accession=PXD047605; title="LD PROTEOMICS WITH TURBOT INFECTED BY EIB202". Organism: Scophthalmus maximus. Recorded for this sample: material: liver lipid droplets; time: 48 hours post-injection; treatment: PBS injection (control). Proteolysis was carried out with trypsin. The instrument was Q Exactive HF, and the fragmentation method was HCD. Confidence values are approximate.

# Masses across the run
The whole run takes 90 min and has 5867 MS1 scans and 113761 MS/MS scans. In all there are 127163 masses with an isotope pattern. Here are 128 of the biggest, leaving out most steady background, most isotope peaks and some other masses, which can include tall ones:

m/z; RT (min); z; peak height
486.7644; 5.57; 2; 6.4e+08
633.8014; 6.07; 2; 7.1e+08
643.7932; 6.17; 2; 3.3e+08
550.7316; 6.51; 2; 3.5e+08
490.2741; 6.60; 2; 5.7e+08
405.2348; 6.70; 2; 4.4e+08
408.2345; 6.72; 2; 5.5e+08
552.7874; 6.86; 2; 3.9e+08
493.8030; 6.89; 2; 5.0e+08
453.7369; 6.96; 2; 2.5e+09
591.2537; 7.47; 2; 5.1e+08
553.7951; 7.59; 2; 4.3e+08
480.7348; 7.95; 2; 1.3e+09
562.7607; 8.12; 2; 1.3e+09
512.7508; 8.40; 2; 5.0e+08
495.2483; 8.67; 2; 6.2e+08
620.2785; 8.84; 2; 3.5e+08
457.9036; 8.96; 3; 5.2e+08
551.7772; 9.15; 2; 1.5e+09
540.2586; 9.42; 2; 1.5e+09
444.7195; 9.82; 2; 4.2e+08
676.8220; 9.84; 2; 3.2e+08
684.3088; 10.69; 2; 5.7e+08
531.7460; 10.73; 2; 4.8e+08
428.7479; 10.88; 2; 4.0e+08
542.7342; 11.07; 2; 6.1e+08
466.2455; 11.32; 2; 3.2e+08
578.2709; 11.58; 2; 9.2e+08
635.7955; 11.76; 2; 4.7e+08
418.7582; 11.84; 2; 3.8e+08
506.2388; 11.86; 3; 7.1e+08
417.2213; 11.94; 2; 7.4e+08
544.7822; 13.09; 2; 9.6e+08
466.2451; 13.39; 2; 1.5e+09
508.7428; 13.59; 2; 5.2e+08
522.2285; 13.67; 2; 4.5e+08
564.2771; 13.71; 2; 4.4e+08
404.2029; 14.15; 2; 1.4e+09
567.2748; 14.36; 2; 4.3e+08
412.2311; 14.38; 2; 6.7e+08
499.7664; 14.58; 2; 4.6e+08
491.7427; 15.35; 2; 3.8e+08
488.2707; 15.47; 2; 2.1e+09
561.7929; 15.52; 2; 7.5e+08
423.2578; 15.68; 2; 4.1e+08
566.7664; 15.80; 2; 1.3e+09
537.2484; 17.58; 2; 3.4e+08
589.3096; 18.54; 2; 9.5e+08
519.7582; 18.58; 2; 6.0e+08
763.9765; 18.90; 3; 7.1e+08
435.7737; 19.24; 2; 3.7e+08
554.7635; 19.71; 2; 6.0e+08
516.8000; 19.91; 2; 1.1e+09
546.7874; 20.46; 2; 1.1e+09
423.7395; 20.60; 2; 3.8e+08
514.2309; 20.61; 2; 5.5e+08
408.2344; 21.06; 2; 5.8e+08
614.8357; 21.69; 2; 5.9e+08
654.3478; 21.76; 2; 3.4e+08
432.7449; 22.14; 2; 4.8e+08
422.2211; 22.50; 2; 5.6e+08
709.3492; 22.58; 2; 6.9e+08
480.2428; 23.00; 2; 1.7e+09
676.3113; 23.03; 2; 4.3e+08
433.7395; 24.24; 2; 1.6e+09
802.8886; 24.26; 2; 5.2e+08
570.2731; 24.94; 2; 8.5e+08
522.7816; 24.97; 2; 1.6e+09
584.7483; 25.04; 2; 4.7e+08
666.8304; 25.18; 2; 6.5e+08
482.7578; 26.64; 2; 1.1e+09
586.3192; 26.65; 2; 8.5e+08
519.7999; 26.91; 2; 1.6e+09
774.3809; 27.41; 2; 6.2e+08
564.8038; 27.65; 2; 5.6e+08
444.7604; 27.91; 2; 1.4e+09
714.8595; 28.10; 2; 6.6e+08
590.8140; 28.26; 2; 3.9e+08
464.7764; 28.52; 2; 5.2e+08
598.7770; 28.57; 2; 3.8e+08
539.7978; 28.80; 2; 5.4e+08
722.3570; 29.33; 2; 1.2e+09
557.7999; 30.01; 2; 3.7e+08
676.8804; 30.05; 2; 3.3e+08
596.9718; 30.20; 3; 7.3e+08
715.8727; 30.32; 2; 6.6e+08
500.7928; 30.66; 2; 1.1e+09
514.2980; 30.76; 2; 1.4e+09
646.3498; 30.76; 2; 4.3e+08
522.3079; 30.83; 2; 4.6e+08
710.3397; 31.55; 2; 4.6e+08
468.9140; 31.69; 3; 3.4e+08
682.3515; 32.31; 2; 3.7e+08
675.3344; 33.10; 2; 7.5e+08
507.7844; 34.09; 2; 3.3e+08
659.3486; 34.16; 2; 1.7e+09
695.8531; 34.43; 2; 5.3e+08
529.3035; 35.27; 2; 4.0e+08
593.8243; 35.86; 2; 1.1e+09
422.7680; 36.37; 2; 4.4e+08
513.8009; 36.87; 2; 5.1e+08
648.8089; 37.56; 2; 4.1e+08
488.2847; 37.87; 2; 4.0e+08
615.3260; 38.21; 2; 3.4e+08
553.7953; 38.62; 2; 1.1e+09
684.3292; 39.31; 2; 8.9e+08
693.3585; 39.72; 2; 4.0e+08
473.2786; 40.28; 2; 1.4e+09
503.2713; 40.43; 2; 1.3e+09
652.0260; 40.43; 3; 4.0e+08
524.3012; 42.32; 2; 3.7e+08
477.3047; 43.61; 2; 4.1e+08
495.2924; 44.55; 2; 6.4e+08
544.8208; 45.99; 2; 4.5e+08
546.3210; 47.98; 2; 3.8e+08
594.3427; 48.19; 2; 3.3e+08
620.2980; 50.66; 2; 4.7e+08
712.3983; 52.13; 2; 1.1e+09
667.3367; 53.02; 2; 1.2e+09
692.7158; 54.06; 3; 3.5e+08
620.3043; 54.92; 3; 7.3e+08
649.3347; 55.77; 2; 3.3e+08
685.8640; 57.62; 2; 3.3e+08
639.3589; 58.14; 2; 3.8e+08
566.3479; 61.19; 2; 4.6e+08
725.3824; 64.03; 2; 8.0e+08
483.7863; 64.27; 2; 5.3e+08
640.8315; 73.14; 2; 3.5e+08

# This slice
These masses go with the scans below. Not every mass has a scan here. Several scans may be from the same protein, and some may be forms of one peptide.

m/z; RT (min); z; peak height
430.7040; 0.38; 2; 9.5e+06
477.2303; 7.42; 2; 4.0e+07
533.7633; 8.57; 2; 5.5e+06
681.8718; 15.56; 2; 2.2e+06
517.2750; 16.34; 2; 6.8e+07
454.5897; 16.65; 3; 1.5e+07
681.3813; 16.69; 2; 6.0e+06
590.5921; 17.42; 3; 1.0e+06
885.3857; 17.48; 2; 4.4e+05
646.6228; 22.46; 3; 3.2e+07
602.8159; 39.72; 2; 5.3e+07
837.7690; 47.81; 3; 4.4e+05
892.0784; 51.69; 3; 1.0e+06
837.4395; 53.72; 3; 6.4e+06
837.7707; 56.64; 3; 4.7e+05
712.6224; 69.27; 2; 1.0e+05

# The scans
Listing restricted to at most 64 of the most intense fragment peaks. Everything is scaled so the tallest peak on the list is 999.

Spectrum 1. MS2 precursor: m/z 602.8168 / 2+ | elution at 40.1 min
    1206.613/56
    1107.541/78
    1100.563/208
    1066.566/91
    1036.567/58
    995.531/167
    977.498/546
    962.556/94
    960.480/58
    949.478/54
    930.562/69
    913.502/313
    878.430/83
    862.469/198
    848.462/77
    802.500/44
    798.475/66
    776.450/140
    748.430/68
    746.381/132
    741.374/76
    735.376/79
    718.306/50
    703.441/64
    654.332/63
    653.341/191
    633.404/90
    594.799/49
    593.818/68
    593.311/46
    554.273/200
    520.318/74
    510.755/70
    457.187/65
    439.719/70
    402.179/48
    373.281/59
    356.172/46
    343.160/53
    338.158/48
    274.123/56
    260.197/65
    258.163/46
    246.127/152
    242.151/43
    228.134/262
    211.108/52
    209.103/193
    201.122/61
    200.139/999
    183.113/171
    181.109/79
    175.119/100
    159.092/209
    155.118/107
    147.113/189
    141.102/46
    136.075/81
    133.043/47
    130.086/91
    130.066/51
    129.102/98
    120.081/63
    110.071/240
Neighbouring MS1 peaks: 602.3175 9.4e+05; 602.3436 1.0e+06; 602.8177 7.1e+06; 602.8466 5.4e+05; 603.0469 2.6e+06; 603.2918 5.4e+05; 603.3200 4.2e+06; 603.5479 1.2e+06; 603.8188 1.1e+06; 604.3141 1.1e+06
Fragment ions: a2 at 200.139, y8 at 977.498, y8-CH4SO at 913.502, b2 at 228.134, y7 at 862.469, y1 at 147.113, y1-H2O at 129.102, y1-NH3 at 130.086, y5 at 633.404, y4 at 520.318, y6 at 748.430, y7-CH4SO at 798.475, y2 at 260.197, y3 at 373.281, y8-NH3 at 960.480, b3 at 343.160, b2-NH3 at 211.108
Suggested sequence: NLDNDIM[Oxidation]LIK - 0.99
From: trypsin (LOC118300604, A0A2U9AZ32)

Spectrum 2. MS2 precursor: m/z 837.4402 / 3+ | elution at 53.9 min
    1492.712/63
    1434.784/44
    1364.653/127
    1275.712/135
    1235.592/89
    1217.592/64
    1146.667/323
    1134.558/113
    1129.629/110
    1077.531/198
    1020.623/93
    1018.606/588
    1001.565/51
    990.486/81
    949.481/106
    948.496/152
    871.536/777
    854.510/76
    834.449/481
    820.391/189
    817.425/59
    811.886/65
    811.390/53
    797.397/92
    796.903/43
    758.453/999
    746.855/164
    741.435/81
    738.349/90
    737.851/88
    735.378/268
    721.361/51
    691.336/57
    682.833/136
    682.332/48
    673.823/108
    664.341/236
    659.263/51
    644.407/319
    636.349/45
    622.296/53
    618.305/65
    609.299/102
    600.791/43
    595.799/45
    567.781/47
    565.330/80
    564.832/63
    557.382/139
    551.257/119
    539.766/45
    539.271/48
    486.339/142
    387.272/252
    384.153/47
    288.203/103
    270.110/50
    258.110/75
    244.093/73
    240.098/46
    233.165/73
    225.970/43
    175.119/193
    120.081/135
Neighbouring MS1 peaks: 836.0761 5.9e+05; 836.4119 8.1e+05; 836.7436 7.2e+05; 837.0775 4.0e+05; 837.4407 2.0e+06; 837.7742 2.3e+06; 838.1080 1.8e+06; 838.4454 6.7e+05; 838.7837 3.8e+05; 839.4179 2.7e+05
Fragment ions: y7 at 758.453, y8 at 871.536, y9 at 1018.606, b8 at 834.449, y10 at 1146.667, y6 at 644.407, b7 at 735.378, y3 at 387.272, b6 at 664.341, b10 at 1077.531, y1 at 175.119, b15++ at 820.391, b14++ at 746.855, b9 at 948.496, y4 at 486.339, y5 at 557.382, b13++ at 682.833, F immonium at 120.081, y11 at 1275.712, b13 at 1364.653, b5 at 551.257, b11 at 1134.558, y10-NH3 at 1129.629, b13-H2O++ at 673.823, y2 at 288.203, b12-H2O++ at 609.299, b14-NH3++ at 738.349, b12 at 1235.592, b14-H2O++ at 737.851, y7-NH3 at 741.435, y10-NH3++ at 565.330, y8-NH3 at 854.510, int. EQ at 258.110, int. NE at 244.093, b15-NH3++ at 811.886, b12++ at 618.305, b12-H2O at 1217.592, y10-H2O++ at 564.832, b14 at 1492.712, b8-NH3 at 817.425, b15-H2O++ at 811.390, b10++ at 539.271, b11++ at 567.781, int. EQ-H2O at 240.098, a6 at 636.349
Suggested sequence: LGEHNIAVNEGTEQFINSAVVIR - 0.99
From: trypsin (LOC118300604, A0A2U9AZ32)

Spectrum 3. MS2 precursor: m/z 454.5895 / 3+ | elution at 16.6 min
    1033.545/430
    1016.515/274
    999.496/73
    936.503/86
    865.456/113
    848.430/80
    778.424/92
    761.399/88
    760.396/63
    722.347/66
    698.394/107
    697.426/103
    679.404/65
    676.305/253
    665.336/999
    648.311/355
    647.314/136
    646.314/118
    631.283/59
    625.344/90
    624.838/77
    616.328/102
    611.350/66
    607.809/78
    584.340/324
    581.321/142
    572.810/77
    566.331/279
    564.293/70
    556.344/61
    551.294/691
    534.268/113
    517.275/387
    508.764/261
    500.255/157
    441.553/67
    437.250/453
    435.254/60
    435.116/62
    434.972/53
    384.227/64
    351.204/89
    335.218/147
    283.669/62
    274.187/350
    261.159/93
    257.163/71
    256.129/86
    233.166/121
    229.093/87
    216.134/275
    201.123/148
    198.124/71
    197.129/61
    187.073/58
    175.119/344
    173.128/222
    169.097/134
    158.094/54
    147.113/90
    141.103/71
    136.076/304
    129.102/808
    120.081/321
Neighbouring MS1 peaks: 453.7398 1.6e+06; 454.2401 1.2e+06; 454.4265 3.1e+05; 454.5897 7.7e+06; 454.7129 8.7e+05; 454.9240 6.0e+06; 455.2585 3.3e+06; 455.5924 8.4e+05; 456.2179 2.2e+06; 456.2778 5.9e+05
Fragment ions: y5 at 665.336, y4 at 551.294, y3 at 437.250, y9 at 1033.545, y9++ at 517.275, y5-NH3 at 648.311, y2 at 274.187, y1 at 175.119, b6 at 584.340, Y immonium at 136.076, b6-H2O at 566.331, int. SK at 216.134, y9-NH3 at 1016.515, y9-NH3++ at 508.764, a2 at 173.128, b2 at 201.123, y10++ at 581.321, int. PA at 169.097, y4-NH3 at 534.268, y7 at 865.456, b7 at 697.426, y11-NH3++ at 616.328, y6 at 778.424, y11++ iso1 at 625.344, y6-NH3 at 761.399, int. NN at 229.093, int. PAS at 256.129, y7-NH3 at 848.430, y10-NH3++ at 572.810, y11++ at 624.838, y2-NH3 at 257.163, int. PA-CO at 141.103, int. SK-H2O at 198.124, int. SKPA at 384.227, b6-H2O++ at 283.669, a6 at 556.344, y1-NH3 at 158.094
Suggested sequence: LSKPASLNNYVR - 0.99
From: trypsin (LOC118300604, A0A2U9AZ32)

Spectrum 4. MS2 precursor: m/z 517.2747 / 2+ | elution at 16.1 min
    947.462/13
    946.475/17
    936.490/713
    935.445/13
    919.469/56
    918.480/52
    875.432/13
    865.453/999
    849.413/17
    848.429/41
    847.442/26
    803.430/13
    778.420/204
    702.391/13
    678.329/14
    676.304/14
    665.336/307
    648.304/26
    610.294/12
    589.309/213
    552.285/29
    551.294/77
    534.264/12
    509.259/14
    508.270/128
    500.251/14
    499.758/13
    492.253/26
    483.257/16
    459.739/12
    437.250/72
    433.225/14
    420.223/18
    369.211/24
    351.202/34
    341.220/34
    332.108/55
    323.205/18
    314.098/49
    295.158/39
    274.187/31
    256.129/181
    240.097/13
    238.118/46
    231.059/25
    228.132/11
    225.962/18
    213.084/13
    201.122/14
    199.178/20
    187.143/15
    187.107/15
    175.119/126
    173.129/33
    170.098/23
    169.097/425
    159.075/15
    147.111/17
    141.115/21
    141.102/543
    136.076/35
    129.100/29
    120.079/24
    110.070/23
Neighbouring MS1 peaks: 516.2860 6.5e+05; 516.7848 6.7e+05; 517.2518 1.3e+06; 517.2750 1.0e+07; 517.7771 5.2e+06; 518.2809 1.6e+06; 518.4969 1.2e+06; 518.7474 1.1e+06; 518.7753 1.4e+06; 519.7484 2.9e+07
Relative to scan 3, the neutral mass is about 328.21 Da lighter. The peaks in common include that scan's y1, y2, y3, y4, y5, y6 and y7. Shifted by that mass: that scan's b6 to 256.129 (b3 here), b7 to 369.211 (b4 here).
Fragment ions: y7 at 865.453, y8 at 936.490, a2 at 141.102, b2 at 169.097, y5 at 665.336, y6 at 778.420, b3 at 256.129, precursor-H2O++ at 508.270, y1 at 175.119, y4 at 551.294, y3 at 437.250, y8-NH3 at 919.469, y8-H2O at 918.480, b3-H2O at 238.118, y7-NH3 at 848.429, Y immonium at 136.076, a4 at 341.220, b4-H2O at 351.202, int. SL-CO at 173.129, y2 at 274.187, y5-NH3 at 648.304, y7-H2O at 847.442, b4 at 369.211, b2 iso1 at 170.098, y3-NH3 at 420.223, b5 at 483.257, int. AS at 159.075, y7++ at 433.225, int. SL at 201.122, y8-H2O++ at 459.739, y4-NH3 at 534.264, a3 at 228.132
Suggested sequence: PASLNNYVR - 0.99
From: trypsin (LOC118300604, A0A2U9AZ32)

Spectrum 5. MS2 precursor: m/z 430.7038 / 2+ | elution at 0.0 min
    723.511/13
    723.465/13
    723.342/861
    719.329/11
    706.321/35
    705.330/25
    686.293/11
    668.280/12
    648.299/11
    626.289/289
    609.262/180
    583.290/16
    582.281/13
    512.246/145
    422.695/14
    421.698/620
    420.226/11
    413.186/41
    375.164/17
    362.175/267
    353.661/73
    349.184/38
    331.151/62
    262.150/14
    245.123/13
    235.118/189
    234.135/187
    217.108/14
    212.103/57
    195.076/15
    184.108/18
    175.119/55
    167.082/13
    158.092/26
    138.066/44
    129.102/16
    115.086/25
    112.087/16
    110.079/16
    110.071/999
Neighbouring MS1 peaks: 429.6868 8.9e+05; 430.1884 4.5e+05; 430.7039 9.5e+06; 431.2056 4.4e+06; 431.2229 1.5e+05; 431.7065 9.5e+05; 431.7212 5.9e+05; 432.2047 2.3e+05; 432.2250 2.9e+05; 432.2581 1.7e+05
Fragment ions: H immonium at 110.071, y6 at 723.342, precursor-H2O++ at 421.698, y5 at 626.289, y6++ at 362.175, b2 at 235.118, y5-NH3 at 609.262, y4 at 512.246, y6-NH3++ at 353.661, b3-H2O at 331.151, int. PN at 212.103, y1 at 175.119, y3 at 349.184, y6-NH3 at 706.321, y1-NH3 at 158.092, y6-H2O at 705.330, int. PN-CO at 184.108, int. PNY at 375.164, R-NH3 immonium at 112.087, b2-H2O at 217.108, y2 at 262.150, y2-NH3 at 245.123, b6-H2O at 668.280, b6 at 686.293
Suggested sequence: HPNYSSR - 0.99
From: trypsin (LOC118300604, A0A2U9AZ32)

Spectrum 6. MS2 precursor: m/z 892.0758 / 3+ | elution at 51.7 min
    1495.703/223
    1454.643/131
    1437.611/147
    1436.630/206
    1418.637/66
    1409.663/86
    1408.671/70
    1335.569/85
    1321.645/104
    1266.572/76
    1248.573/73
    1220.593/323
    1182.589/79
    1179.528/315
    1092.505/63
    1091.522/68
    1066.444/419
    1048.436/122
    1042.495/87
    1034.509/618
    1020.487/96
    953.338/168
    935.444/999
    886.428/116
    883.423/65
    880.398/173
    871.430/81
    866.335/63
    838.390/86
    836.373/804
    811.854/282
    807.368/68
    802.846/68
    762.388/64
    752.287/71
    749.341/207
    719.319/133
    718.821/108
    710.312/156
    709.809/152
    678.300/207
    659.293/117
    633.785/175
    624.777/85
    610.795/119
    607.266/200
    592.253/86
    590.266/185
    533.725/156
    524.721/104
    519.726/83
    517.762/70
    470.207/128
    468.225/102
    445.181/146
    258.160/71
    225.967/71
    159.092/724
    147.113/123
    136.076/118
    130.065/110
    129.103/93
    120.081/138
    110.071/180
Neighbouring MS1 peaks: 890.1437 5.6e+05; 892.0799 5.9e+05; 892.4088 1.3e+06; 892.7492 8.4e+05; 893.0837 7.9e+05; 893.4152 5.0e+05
Fragment ions: y8 at 935.444, y7 at 836.373, W immonium at 159.092, y9 at 1034.509, b10 at 1066.444, y10 at 1220.593, b11 at 1179.528, b15-H2O++ at 811.854, y13 at 1495.703, y5 at 678.300, y6 at 749.341, b14-H2O at 1436.630, y4 at 607.266, b11++ at 590.266, H immonium at 110.071, b12++ at 633.785, b10++ at 533.725, b4 at 445.181, F immonium at 120.081, b14-H2O++ iso1 at 719.319, b14 at 1454.643, y3 at 470.207, y1 at 147.113, b10-H2O at 1048.436, y10++ at 610.795, Y immonium at 136.076, b14-H2O++ at 718.821, b10-H2O++ at 524.721, y11 at 1321.645, y8++ at 468.225, y1-H2O at 129.103, b5 at 592.253, y12 iso1 at 1409.663, b12-H2O++ at 624.777, b13-H2O at 1335.569, b12 at 1266.572, b6 at 752.287, y12 at 1408.671, y9++ at 517.762, b8 at 866.335
Suggested sequence: SGYHFC[Carbamidomethyl]GGSLISSTWVVSAAHC[Carbamidomethyl]YK - 0.99
From: trypsin (LOC118300604, A0A2U9AZ32)

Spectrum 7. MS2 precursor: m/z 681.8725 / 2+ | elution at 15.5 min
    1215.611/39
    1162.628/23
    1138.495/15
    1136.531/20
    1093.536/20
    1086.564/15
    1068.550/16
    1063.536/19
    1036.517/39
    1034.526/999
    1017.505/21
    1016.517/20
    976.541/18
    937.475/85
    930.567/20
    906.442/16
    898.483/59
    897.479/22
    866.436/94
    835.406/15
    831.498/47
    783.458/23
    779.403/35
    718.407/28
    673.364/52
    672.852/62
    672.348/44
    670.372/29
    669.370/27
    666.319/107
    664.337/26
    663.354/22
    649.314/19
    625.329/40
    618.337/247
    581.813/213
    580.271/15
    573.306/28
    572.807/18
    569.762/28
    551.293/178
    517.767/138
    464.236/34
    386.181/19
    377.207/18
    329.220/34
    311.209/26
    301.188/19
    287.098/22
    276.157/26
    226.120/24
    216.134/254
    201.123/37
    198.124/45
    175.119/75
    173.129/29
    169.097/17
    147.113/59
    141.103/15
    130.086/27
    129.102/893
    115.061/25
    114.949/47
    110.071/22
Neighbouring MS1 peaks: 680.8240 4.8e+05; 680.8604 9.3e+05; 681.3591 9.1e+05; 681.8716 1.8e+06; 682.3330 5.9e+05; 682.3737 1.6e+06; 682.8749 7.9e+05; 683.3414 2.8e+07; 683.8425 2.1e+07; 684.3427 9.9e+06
Relative to scan 3, the neutral mass is about 0.98 Da heavier. The peaks in common include scan 3's b2, y1 and y4. Shifted by that mass, divided by the ion's charge: scan 3's y5 to 666.319, y6 to 779.403, y7 to 866.436, y9 to 1034.526, y9++ to 517.767.
Fragment ions: y9 at 1034.526, int. SK at 216.134, y10++ at 581.813, y4 at 551.293, y9++ at 517.767, y5 at 666.319, y7 at 866.436, y8 at 937.475, y1 at 175.119, precursor-NH3++ at 673.364, int. SK-H2O at 198.124, y11++ at 625.329, b2 at 201.123, y6 at 779.403, b3 at 329.220, a2 at 173.129, y10-NH3++ at 573.306, b3-H2O at 311.209, y10 at 1162.628, y9-NH3 at 1017.505, y9-H2O at 1016.517, y10-H2O++ at 572.807, int. PA at 169.097, int. PA-CO at 141.103
Suggested sequence: LSKPASLN[Deamidated]NYVR - 0.98
From: trypsin (LOC118300604, A0A2U9AZ32)

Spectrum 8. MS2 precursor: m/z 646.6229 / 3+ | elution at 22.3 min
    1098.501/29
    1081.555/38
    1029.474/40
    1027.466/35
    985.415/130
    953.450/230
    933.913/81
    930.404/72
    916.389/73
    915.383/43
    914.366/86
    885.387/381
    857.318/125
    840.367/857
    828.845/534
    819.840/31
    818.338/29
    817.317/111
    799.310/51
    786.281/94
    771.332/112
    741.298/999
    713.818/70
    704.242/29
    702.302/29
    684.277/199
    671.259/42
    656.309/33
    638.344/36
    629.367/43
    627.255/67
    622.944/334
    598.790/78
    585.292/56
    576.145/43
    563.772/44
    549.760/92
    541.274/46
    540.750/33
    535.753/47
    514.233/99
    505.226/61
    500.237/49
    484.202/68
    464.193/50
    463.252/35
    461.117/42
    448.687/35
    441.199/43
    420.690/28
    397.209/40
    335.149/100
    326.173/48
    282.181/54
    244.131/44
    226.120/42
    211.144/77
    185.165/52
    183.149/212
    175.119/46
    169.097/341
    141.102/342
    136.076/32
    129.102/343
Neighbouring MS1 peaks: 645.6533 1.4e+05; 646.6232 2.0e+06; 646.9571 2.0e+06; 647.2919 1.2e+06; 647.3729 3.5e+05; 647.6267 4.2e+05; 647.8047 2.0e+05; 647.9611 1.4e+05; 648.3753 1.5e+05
Fragment ions: y6 at 741.298, y7 at 840.367, y14++ at 828.845, y15++ at 885.387, a2 at 141.102, b2 at 169.097, y16+++ at 622.944, y8 at 953.450, int. PI-CO at 183.149, y5 at 684.277, b9 at 985.415, b8 at 857.318, y13++ at 771.332, y2 at 335.149, y16++ at 933.913, y10++ at 598.790, int. PI at 211.144, y12++ at 713.818, b9-H2O++ at 484.202, b6 at 627.255, b3 at 282.181, y3 at 464.193, int. PID at 326.173, y9++ at 541.274, y1 at 175.119, int. DK at 244.131, int. PIDD at 441.199, int. DDDD at 461.117, b4 at 397.209, y9 at 1081.555, b10-H2O++ at 540.750, b13++ at 656.309, Y immonium at 136.076, y14-H2O++ at 819.840, b10 at 1098.501, y7++ at 420.690
Suggested sequence: APIDDDDDKIVGGYEC[Carbamidomethyl]R - 0.99
From: trypsin (LOC118300604, A0A2U9AZ32)

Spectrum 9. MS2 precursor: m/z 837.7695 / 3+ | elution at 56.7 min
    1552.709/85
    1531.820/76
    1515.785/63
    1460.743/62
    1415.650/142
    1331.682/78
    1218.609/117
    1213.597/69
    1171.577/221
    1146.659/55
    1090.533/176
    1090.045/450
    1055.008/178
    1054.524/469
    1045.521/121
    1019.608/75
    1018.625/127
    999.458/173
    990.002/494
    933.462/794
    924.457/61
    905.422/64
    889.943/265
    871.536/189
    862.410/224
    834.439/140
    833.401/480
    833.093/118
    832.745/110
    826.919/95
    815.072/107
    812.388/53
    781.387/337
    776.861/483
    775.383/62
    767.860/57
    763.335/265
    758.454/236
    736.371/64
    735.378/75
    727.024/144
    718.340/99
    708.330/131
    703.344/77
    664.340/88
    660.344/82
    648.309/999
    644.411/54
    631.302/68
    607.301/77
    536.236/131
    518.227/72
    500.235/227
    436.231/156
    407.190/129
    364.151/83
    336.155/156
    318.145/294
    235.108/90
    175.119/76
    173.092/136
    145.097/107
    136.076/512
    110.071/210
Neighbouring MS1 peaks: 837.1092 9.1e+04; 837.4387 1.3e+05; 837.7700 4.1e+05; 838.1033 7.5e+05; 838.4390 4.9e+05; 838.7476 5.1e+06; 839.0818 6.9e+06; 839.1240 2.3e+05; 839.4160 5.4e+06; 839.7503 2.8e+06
Fragment ions: y7 at 758.454, H immonium at 110.071, y8 at 871.536, b8 at 834.439, b7-NH3 at 718.340, b6 at 664.340, y1 at 175.119, b7 at 735.378, y10 at 1146.659, y6 at 644.411
Suggested sequence: LGEHNIAVNEGTEQFINSAVVIR picked at isotope +1 - 0.55; or LGEHNIAVN[Deamidated]EGTEQFINSAVVIR - 0.30
Either deamidation, or the instrument picked a heavier isotope.
From: trypsin (LOC118300604, A0A2U9AZ32)

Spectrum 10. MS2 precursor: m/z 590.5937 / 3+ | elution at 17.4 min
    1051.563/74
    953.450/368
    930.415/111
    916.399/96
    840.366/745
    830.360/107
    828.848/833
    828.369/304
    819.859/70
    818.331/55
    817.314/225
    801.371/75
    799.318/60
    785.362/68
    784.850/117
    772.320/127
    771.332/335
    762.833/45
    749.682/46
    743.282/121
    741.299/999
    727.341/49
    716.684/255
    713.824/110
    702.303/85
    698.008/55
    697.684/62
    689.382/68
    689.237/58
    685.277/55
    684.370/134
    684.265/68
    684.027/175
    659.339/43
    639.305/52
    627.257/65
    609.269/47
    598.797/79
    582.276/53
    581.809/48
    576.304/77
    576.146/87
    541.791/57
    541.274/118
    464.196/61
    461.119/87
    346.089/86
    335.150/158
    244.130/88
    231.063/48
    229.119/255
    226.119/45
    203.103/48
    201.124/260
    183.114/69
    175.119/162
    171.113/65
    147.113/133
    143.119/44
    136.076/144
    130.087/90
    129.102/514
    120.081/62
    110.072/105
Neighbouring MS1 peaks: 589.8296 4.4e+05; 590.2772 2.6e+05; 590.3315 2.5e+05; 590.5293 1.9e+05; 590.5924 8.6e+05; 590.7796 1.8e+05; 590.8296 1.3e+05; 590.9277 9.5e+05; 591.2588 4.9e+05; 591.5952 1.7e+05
Relative to scan 8, the neutral mass is about 168.09 Da lighter. Recurring here: that scan's y6, y7, y8, y9++, y10++, y12++, y13++ and y14++. Shifted by that mass: that scan's b4 to 229.119 (b2 here), b8 to 689.237 (b6 here), b9 to 817.314 (b7 here), b10 to 930.415 (b8 here).
Fragment ions: y6 at 741.299, y14++ at 828.848, y7 at 840.366, y8 at 953.450, y13++ at 771.332, a2 at 201.124, b2 at 229.119, b7 at 817.314, y1 at 175.119, y2 at 335.150, Y immonium at 136.076, y9++ at 541.274, b8 at 930.415, y12++ at 713.824, int. DK at 244.130, int. DDDD at 461.119, int. DDD at 346.089, y10++ at 598.797, y5 at 684.265, y4 at 627.257, y3 at 464.196, b7-H2O at 799.318, b6 at 689.237, int. DD at 231.063
Suggested sequence: IDDDDDKIVGGYEC[Carbamidomethyl]R - 0.99
From: trypsin (LOC118300604, A0A2U9AZ32)

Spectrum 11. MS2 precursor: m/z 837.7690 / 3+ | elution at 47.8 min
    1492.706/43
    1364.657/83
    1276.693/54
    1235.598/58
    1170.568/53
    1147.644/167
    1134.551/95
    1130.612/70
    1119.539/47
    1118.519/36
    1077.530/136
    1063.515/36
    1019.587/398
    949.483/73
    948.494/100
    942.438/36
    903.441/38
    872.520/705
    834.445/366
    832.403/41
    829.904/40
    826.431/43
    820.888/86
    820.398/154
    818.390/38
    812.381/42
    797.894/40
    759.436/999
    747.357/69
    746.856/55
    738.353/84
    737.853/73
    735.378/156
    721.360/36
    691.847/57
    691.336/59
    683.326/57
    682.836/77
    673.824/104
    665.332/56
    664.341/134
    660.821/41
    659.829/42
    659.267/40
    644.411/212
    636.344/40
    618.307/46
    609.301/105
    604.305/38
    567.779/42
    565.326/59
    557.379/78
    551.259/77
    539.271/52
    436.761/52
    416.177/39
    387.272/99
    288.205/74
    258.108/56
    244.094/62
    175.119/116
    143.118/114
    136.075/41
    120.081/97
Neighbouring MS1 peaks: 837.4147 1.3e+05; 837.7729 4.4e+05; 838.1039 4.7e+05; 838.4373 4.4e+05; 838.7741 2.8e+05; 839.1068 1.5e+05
Relative to scan 2, the neutral mass is about 0.99 Da heavier. Shared peaks include that scan's b14, b14++, b15++, y1, y2, y3, y5 and y6. Shifted by that mass: that scan's y7 to 759.436, y8 to 872.520, y9 to 1019.587, y10 to 1147.644, y11 to 1276.693.
Fragment ions: y7 at 759.436, y8 at 872.520, y9 at 1019.587, b8 at 834.445, y6 at 644.411, y10 at 1147.644, b7 at 735.378, b15++ at 820.398, b10 at 1077.530, b6 at 664.341, y1 at 175.119, a2 at 143.118, b12-H2O++ at 609.301, b13-H2O++ at 673.824, b9 at 948.494, y3 at 387.272, F immonium at 120.081, b11 at 1134.551, b14-NH3++ at 738.353, b13 at 1364.657, y5 at 557.379, b13++ at 682.836, b5 at 551.259, y2 at 288.205, b14-H2O++ at 737.853, y10-NH3 at 1130.612, b14++ iso1 at 747.357, int. NE at 244.094, y10-H2O++ at 565.326, b12 at 1235.598, int. EQ at 258.108, b14++ at 746.856, y11 at 1276.693, b10++ at 539.271, y8++ at 436.761, b12++ at 618.307, b14 at 1492.706, b11++ at 567.779, a6 at 636.344, int. GTEQ at 416.177
Suggested sequence: LGEHNIAVNEGTEQFIN[Deamidated]SAVVIR - 0.99
From: trypsin (LOC118300604, A0A2U9AZ32)

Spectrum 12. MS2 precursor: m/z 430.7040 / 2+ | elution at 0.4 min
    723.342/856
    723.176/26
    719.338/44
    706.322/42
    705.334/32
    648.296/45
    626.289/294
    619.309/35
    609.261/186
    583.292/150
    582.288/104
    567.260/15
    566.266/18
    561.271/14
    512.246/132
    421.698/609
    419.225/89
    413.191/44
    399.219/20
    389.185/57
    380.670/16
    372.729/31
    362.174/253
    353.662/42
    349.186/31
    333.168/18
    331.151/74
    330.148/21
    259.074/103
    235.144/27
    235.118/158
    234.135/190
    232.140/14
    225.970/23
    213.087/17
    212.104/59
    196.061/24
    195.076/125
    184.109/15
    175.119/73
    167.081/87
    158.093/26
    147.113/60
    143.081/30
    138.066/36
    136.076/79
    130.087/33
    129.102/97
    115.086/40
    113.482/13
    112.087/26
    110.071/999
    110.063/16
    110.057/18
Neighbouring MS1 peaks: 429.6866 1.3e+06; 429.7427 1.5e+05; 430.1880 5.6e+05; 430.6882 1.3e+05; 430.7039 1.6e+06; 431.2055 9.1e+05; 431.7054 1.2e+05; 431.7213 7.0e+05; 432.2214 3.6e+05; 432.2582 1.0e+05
The same precursor as scan 5 and at about the same time. The peaks in common include scan 5's b2, y1, y3, y4, y5, y6 and y6++.
Fragment ions: H immonium at 110.071, y6 at 723.342, precursor-H2O++ at 421.698, y5 at 626.289, y6++ at 362.174, y5-NH3 at 609.261, b2 at 235.118, y4 at 512.246, Y immonium at 136.076, b3-H2O at 331.151, y1 at 175.119, int. PN at 212.104, y6-NH3 at 706.322, y6-NH3++ at 353.662, y6-H2O at 705.334, y3 at 349.186, R-NH3 immonium at 112.087, y1-NH3 at 158.093, int. PN-CO at 184.109
Suggested sequence: HPNYSSR - 0.99
From: trypsin (LOC118300604, A0A2U9AZ32)

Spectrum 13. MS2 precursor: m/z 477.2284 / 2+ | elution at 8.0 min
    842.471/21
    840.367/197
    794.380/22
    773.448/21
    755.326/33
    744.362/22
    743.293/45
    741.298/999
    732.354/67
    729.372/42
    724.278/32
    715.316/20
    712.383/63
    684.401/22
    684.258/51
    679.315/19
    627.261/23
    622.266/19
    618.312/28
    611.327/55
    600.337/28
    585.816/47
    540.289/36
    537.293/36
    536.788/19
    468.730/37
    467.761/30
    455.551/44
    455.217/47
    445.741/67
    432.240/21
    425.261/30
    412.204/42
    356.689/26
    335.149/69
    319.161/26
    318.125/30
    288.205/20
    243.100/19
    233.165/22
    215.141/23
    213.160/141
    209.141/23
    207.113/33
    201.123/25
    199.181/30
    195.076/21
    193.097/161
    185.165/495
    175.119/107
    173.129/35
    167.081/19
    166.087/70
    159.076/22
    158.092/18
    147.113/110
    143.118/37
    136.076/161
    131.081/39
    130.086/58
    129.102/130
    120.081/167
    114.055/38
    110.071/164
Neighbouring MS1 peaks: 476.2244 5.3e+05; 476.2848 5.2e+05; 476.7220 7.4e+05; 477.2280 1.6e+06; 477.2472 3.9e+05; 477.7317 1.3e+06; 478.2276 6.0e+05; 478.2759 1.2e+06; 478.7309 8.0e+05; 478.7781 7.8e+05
Relative to scan 10, the neutral mass is about 816.32 Da lighter. The peaks in common include that scan's y1, y2, y4, y6 and y7.
Fragment ions: y6 at 741.298, a2 at 185.165, y7 at 840.367, Y immonium at 136.076, b2 at 213.160, y1 at 175.119, y2 at 335.149, y6-NH3 at 724.278, y2-NH3 at 318.125, y4 at 627.261, y1-NH3 at 158.092
Suggested sequence: IVGGYEC[Carbamidomethyl]R - 0.99
From: trypsin (LOC118300604, A0A2U9AZ32)

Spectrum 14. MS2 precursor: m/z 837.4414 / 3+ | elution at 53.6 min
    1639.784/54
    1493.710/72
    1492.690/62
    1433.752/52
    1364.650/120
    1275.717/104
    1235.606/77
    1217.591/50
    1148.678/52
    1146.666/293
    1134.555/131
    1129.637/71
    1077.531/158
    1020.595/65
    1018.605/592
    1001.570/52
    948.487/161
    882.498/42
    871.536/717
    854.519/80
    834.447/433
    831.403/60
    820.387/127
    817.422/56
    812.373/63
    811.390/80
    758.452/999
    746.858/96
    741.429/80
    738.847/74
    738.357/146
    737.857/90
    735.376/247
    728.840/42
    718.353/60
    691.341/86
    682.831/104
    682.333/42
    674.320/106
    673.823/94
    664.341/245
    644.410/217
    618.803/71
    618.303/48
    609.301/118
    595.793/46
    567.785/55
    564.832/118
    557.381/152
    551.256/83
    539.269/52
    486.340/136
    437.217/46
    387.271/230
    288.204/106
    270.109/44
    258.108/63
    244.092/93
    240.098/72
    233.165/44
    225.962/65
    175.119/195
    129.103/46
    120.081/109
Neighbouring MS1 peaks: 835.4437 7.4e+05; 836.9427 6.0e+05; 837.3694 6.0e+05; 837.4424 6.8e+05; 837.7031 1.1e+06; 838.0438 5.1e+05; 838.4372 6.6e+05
The same precursor as scan 2 and at about the same time. Recurring here: scan 2's y4, y5, y6, y7, y8, y9, y10 and y11.
Fragment ions: y7 at 758.452, y8 at 871.536, y9 at 1018.605, b8 at 834.447, y10 at 1146.666, b7 at 735.376, b6 at 664.341, y3 at 387.271, y6 at 644.410, y1 at 175.119, b9 at 948.487, b10 at 1077.531, y5 at 557.381, b14-H2O++ iso1 at 738.357, y4 at 486.340, b11 at 1134.555, b15++ at 820.387, b13 at 1364.650, b12-H2O++ at 609.301, y10-H2O++ at 564.832, F immonium at 120.081, y2 at 288.204, b13-NH3++ at 674.320, y11 at 1275.717, b13++ at 682.831, b14++ at 746.858, b13-H2O++ at 673.823, int. NE at 244.092, b14-H2O++ at 737.857, b5 at 551.256, y8-NH3 at 854.519, y7-NH3 at 741.429, b15-H2O++ at 811.390, b12 at 1235.606, int. EQ-H2O at 240.098, y10-NH3 at 1129.637, b12++ iso1 at 618.803, int. EQ at 258.108, b14 at 1492.690, b7-NH3 at 718.353, b8-NH3 at 817.422, b11++ at 567.785, b15 at 1639.784, b10++ at 539.269, y13 at 1433.752, y9-NH3 at 1001.570, b12-H2O at 1217.591, b12++ at 618.303, b4 at 437.217
Suggested sequence: LGEHNIAVNEGTEQFINSAVVIR - 0.99
From: trypsin (LOC118300604, A0A2U9AZ32)

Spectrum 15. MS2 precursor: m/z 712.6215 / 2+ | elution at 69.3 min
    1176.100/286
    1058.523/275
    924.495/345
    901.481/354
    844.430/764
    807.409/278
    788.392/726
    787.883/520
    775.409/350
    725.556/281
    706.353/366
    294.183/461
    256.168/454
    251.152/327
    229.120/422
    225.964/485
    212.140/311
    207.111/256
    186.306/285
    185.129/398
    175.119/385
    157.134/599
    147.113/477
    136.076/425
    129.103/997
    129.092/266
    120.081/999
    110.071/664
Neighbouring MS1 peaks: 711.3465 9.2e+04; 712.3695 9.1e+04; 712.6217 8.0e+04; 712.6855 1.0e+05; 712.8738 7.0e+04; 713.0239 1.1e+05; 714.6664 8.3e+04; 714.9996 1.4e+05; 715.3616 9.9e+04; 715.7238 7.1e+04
Fragment ions: nothing assigned
Suggested sequence: no confident match

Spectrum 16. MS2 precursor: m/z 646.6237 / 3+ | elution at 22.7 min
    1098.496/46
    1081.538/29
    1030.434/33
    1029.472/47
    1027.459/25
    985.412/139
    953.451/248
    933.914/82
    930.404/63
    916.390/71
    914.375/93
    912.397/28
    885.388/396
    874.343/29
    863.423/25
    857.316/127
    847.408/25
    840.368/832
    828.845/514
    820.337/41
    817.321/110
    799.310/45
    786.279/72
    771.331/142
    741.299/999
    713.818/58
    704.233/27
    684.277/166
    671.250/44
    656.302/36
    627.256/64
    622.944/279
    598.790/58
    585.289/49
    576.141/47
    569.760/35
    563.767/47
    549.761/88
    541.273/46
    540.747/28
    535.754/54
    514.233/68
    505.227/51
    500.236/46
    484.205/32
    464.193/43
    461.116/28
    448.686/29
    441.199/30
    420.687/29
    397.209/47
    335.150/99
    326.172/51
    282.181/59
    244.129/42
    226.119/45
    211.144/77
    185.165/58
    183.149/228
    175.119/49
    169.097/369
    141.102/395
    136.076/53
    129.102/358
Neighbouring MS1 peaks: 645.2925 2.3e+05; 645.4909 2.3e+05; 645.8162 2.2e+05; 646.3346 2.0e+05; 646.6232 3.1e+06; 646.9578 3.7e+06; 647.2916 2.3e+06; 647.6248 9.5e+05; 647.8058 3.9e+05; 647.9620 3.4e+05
Same precursor as scan 8 and at about the same time. Recurring here: scan 8's y9++, y10++, y12++, y13++, y14++, y15++, y16++ and y16+++.
Fragment ions: y6 at 741.299, y7 at 840.368, y14++ at 828.845, y15++ at 885.388, a2 at 141.102, b2 at 169.097, y16+++ at 622.944, y8 at 953.451, int. PI-CO at 183.149, y5 at 684.277, y13++ at 771.331, b9 at 985.412, b8 at 857.316, y2 at 335.150, y16++ at 933.914, int. PI at 211.144, b6 at 627.256, b3 at 282.181, y10++ at 598.790, y12++ at 713.818, Y immonium at 136.076, int. PID at 326.172, y1 at 175.119, b4 at 397.209, y9++ at 541.273, b10 at 1098.496, int. PIDDDD at 671.250, y3 at 464.193, int. DK at 244.129, y14-NH3++ at 820.337, b13++ at 656.302, b9-H2O++ at 484.205, int. PIDD at 441.199, y9 at 1081.538, y7++ at 420.687, b10-H2O++ at 540.747, int. DDDD at 461.116
Suggested sequence: APIDDDDDKIVGGYEC[Carbamidomethyl]R - 0.99
From: trypsin (LOC118300604, A0A2U9AZ32)

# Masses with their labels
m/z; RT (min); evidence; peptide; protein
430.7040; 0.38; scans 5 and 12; HPNYSSR; trypsin (A0A2U9AZ32)
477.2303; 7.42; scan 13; IVGGYEC[Carbamidomethyl]R; trypsin (A0A2U9AZ32)
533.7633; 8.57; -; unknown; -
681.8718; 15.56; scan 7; LSKPASLN[Deamidated]NYVR; trypsin (A0A2U9AZ32)
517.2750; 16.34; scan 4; PASLNNYVR; trypsin (A0A2U9AZ32)
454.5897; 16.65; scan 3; LSKPASLNNYVR; trypsin (A0A2U9AZ32)
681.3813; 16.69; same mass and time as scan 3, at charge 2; LSKPASLNNYVR; trypsin (A0A2U9AZ32)
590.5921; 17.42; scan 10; IDDDDDKIVGGYEC[Carbamidomethyl]R; trypsin (A0A2U9AZ32)
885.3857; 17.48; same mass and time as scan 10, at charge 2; IDDDDDKIVGGYEC[Carbamidomethyl]R; trypsin (A0A2U9AZ32)
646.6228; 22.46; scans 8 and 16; APIDDDDDKIVGGYEC[Carbamidomethyl]R; trypsin (A0A2U9AZ32)
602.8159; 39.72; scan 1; NLDNDIM[Oxidation]LIK; trypsin (A0A2U9AZ32)
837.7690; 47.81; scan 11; LGEHNIAVNEGTEQFIN[Deamidated]SAVVIR; trypsin (A0A2U9AZ32)
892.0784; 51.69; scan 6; SGYHFC[Carbamidomethyl]GGSLISSTWVVSAAHC[Carbamidomethyl]YK; trypsin (A0A2U9AZ32)
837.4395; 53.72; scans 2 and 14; LGEHNIAVNEGTEQFINSAVVIR; trypsin (A0A2U9AZ32)
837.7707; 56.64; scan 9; LGEHNIAVNEGTEQFINSAVVIR picked at isotope +1 (uncertain); trypsin (A0A2U9AZ32)
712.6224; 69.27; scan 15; unknown; -

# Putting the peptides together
- Scans 1, 2, 3, 4, 5, 6, 7, 8, 9, 10, 11, 12, 13, 14 and 16: 9 peptides of trypsin (LOC118300604, A0A2U9AZ32). These scans cover residues 16-32, 44-67 and 74-125 of its 247 residues.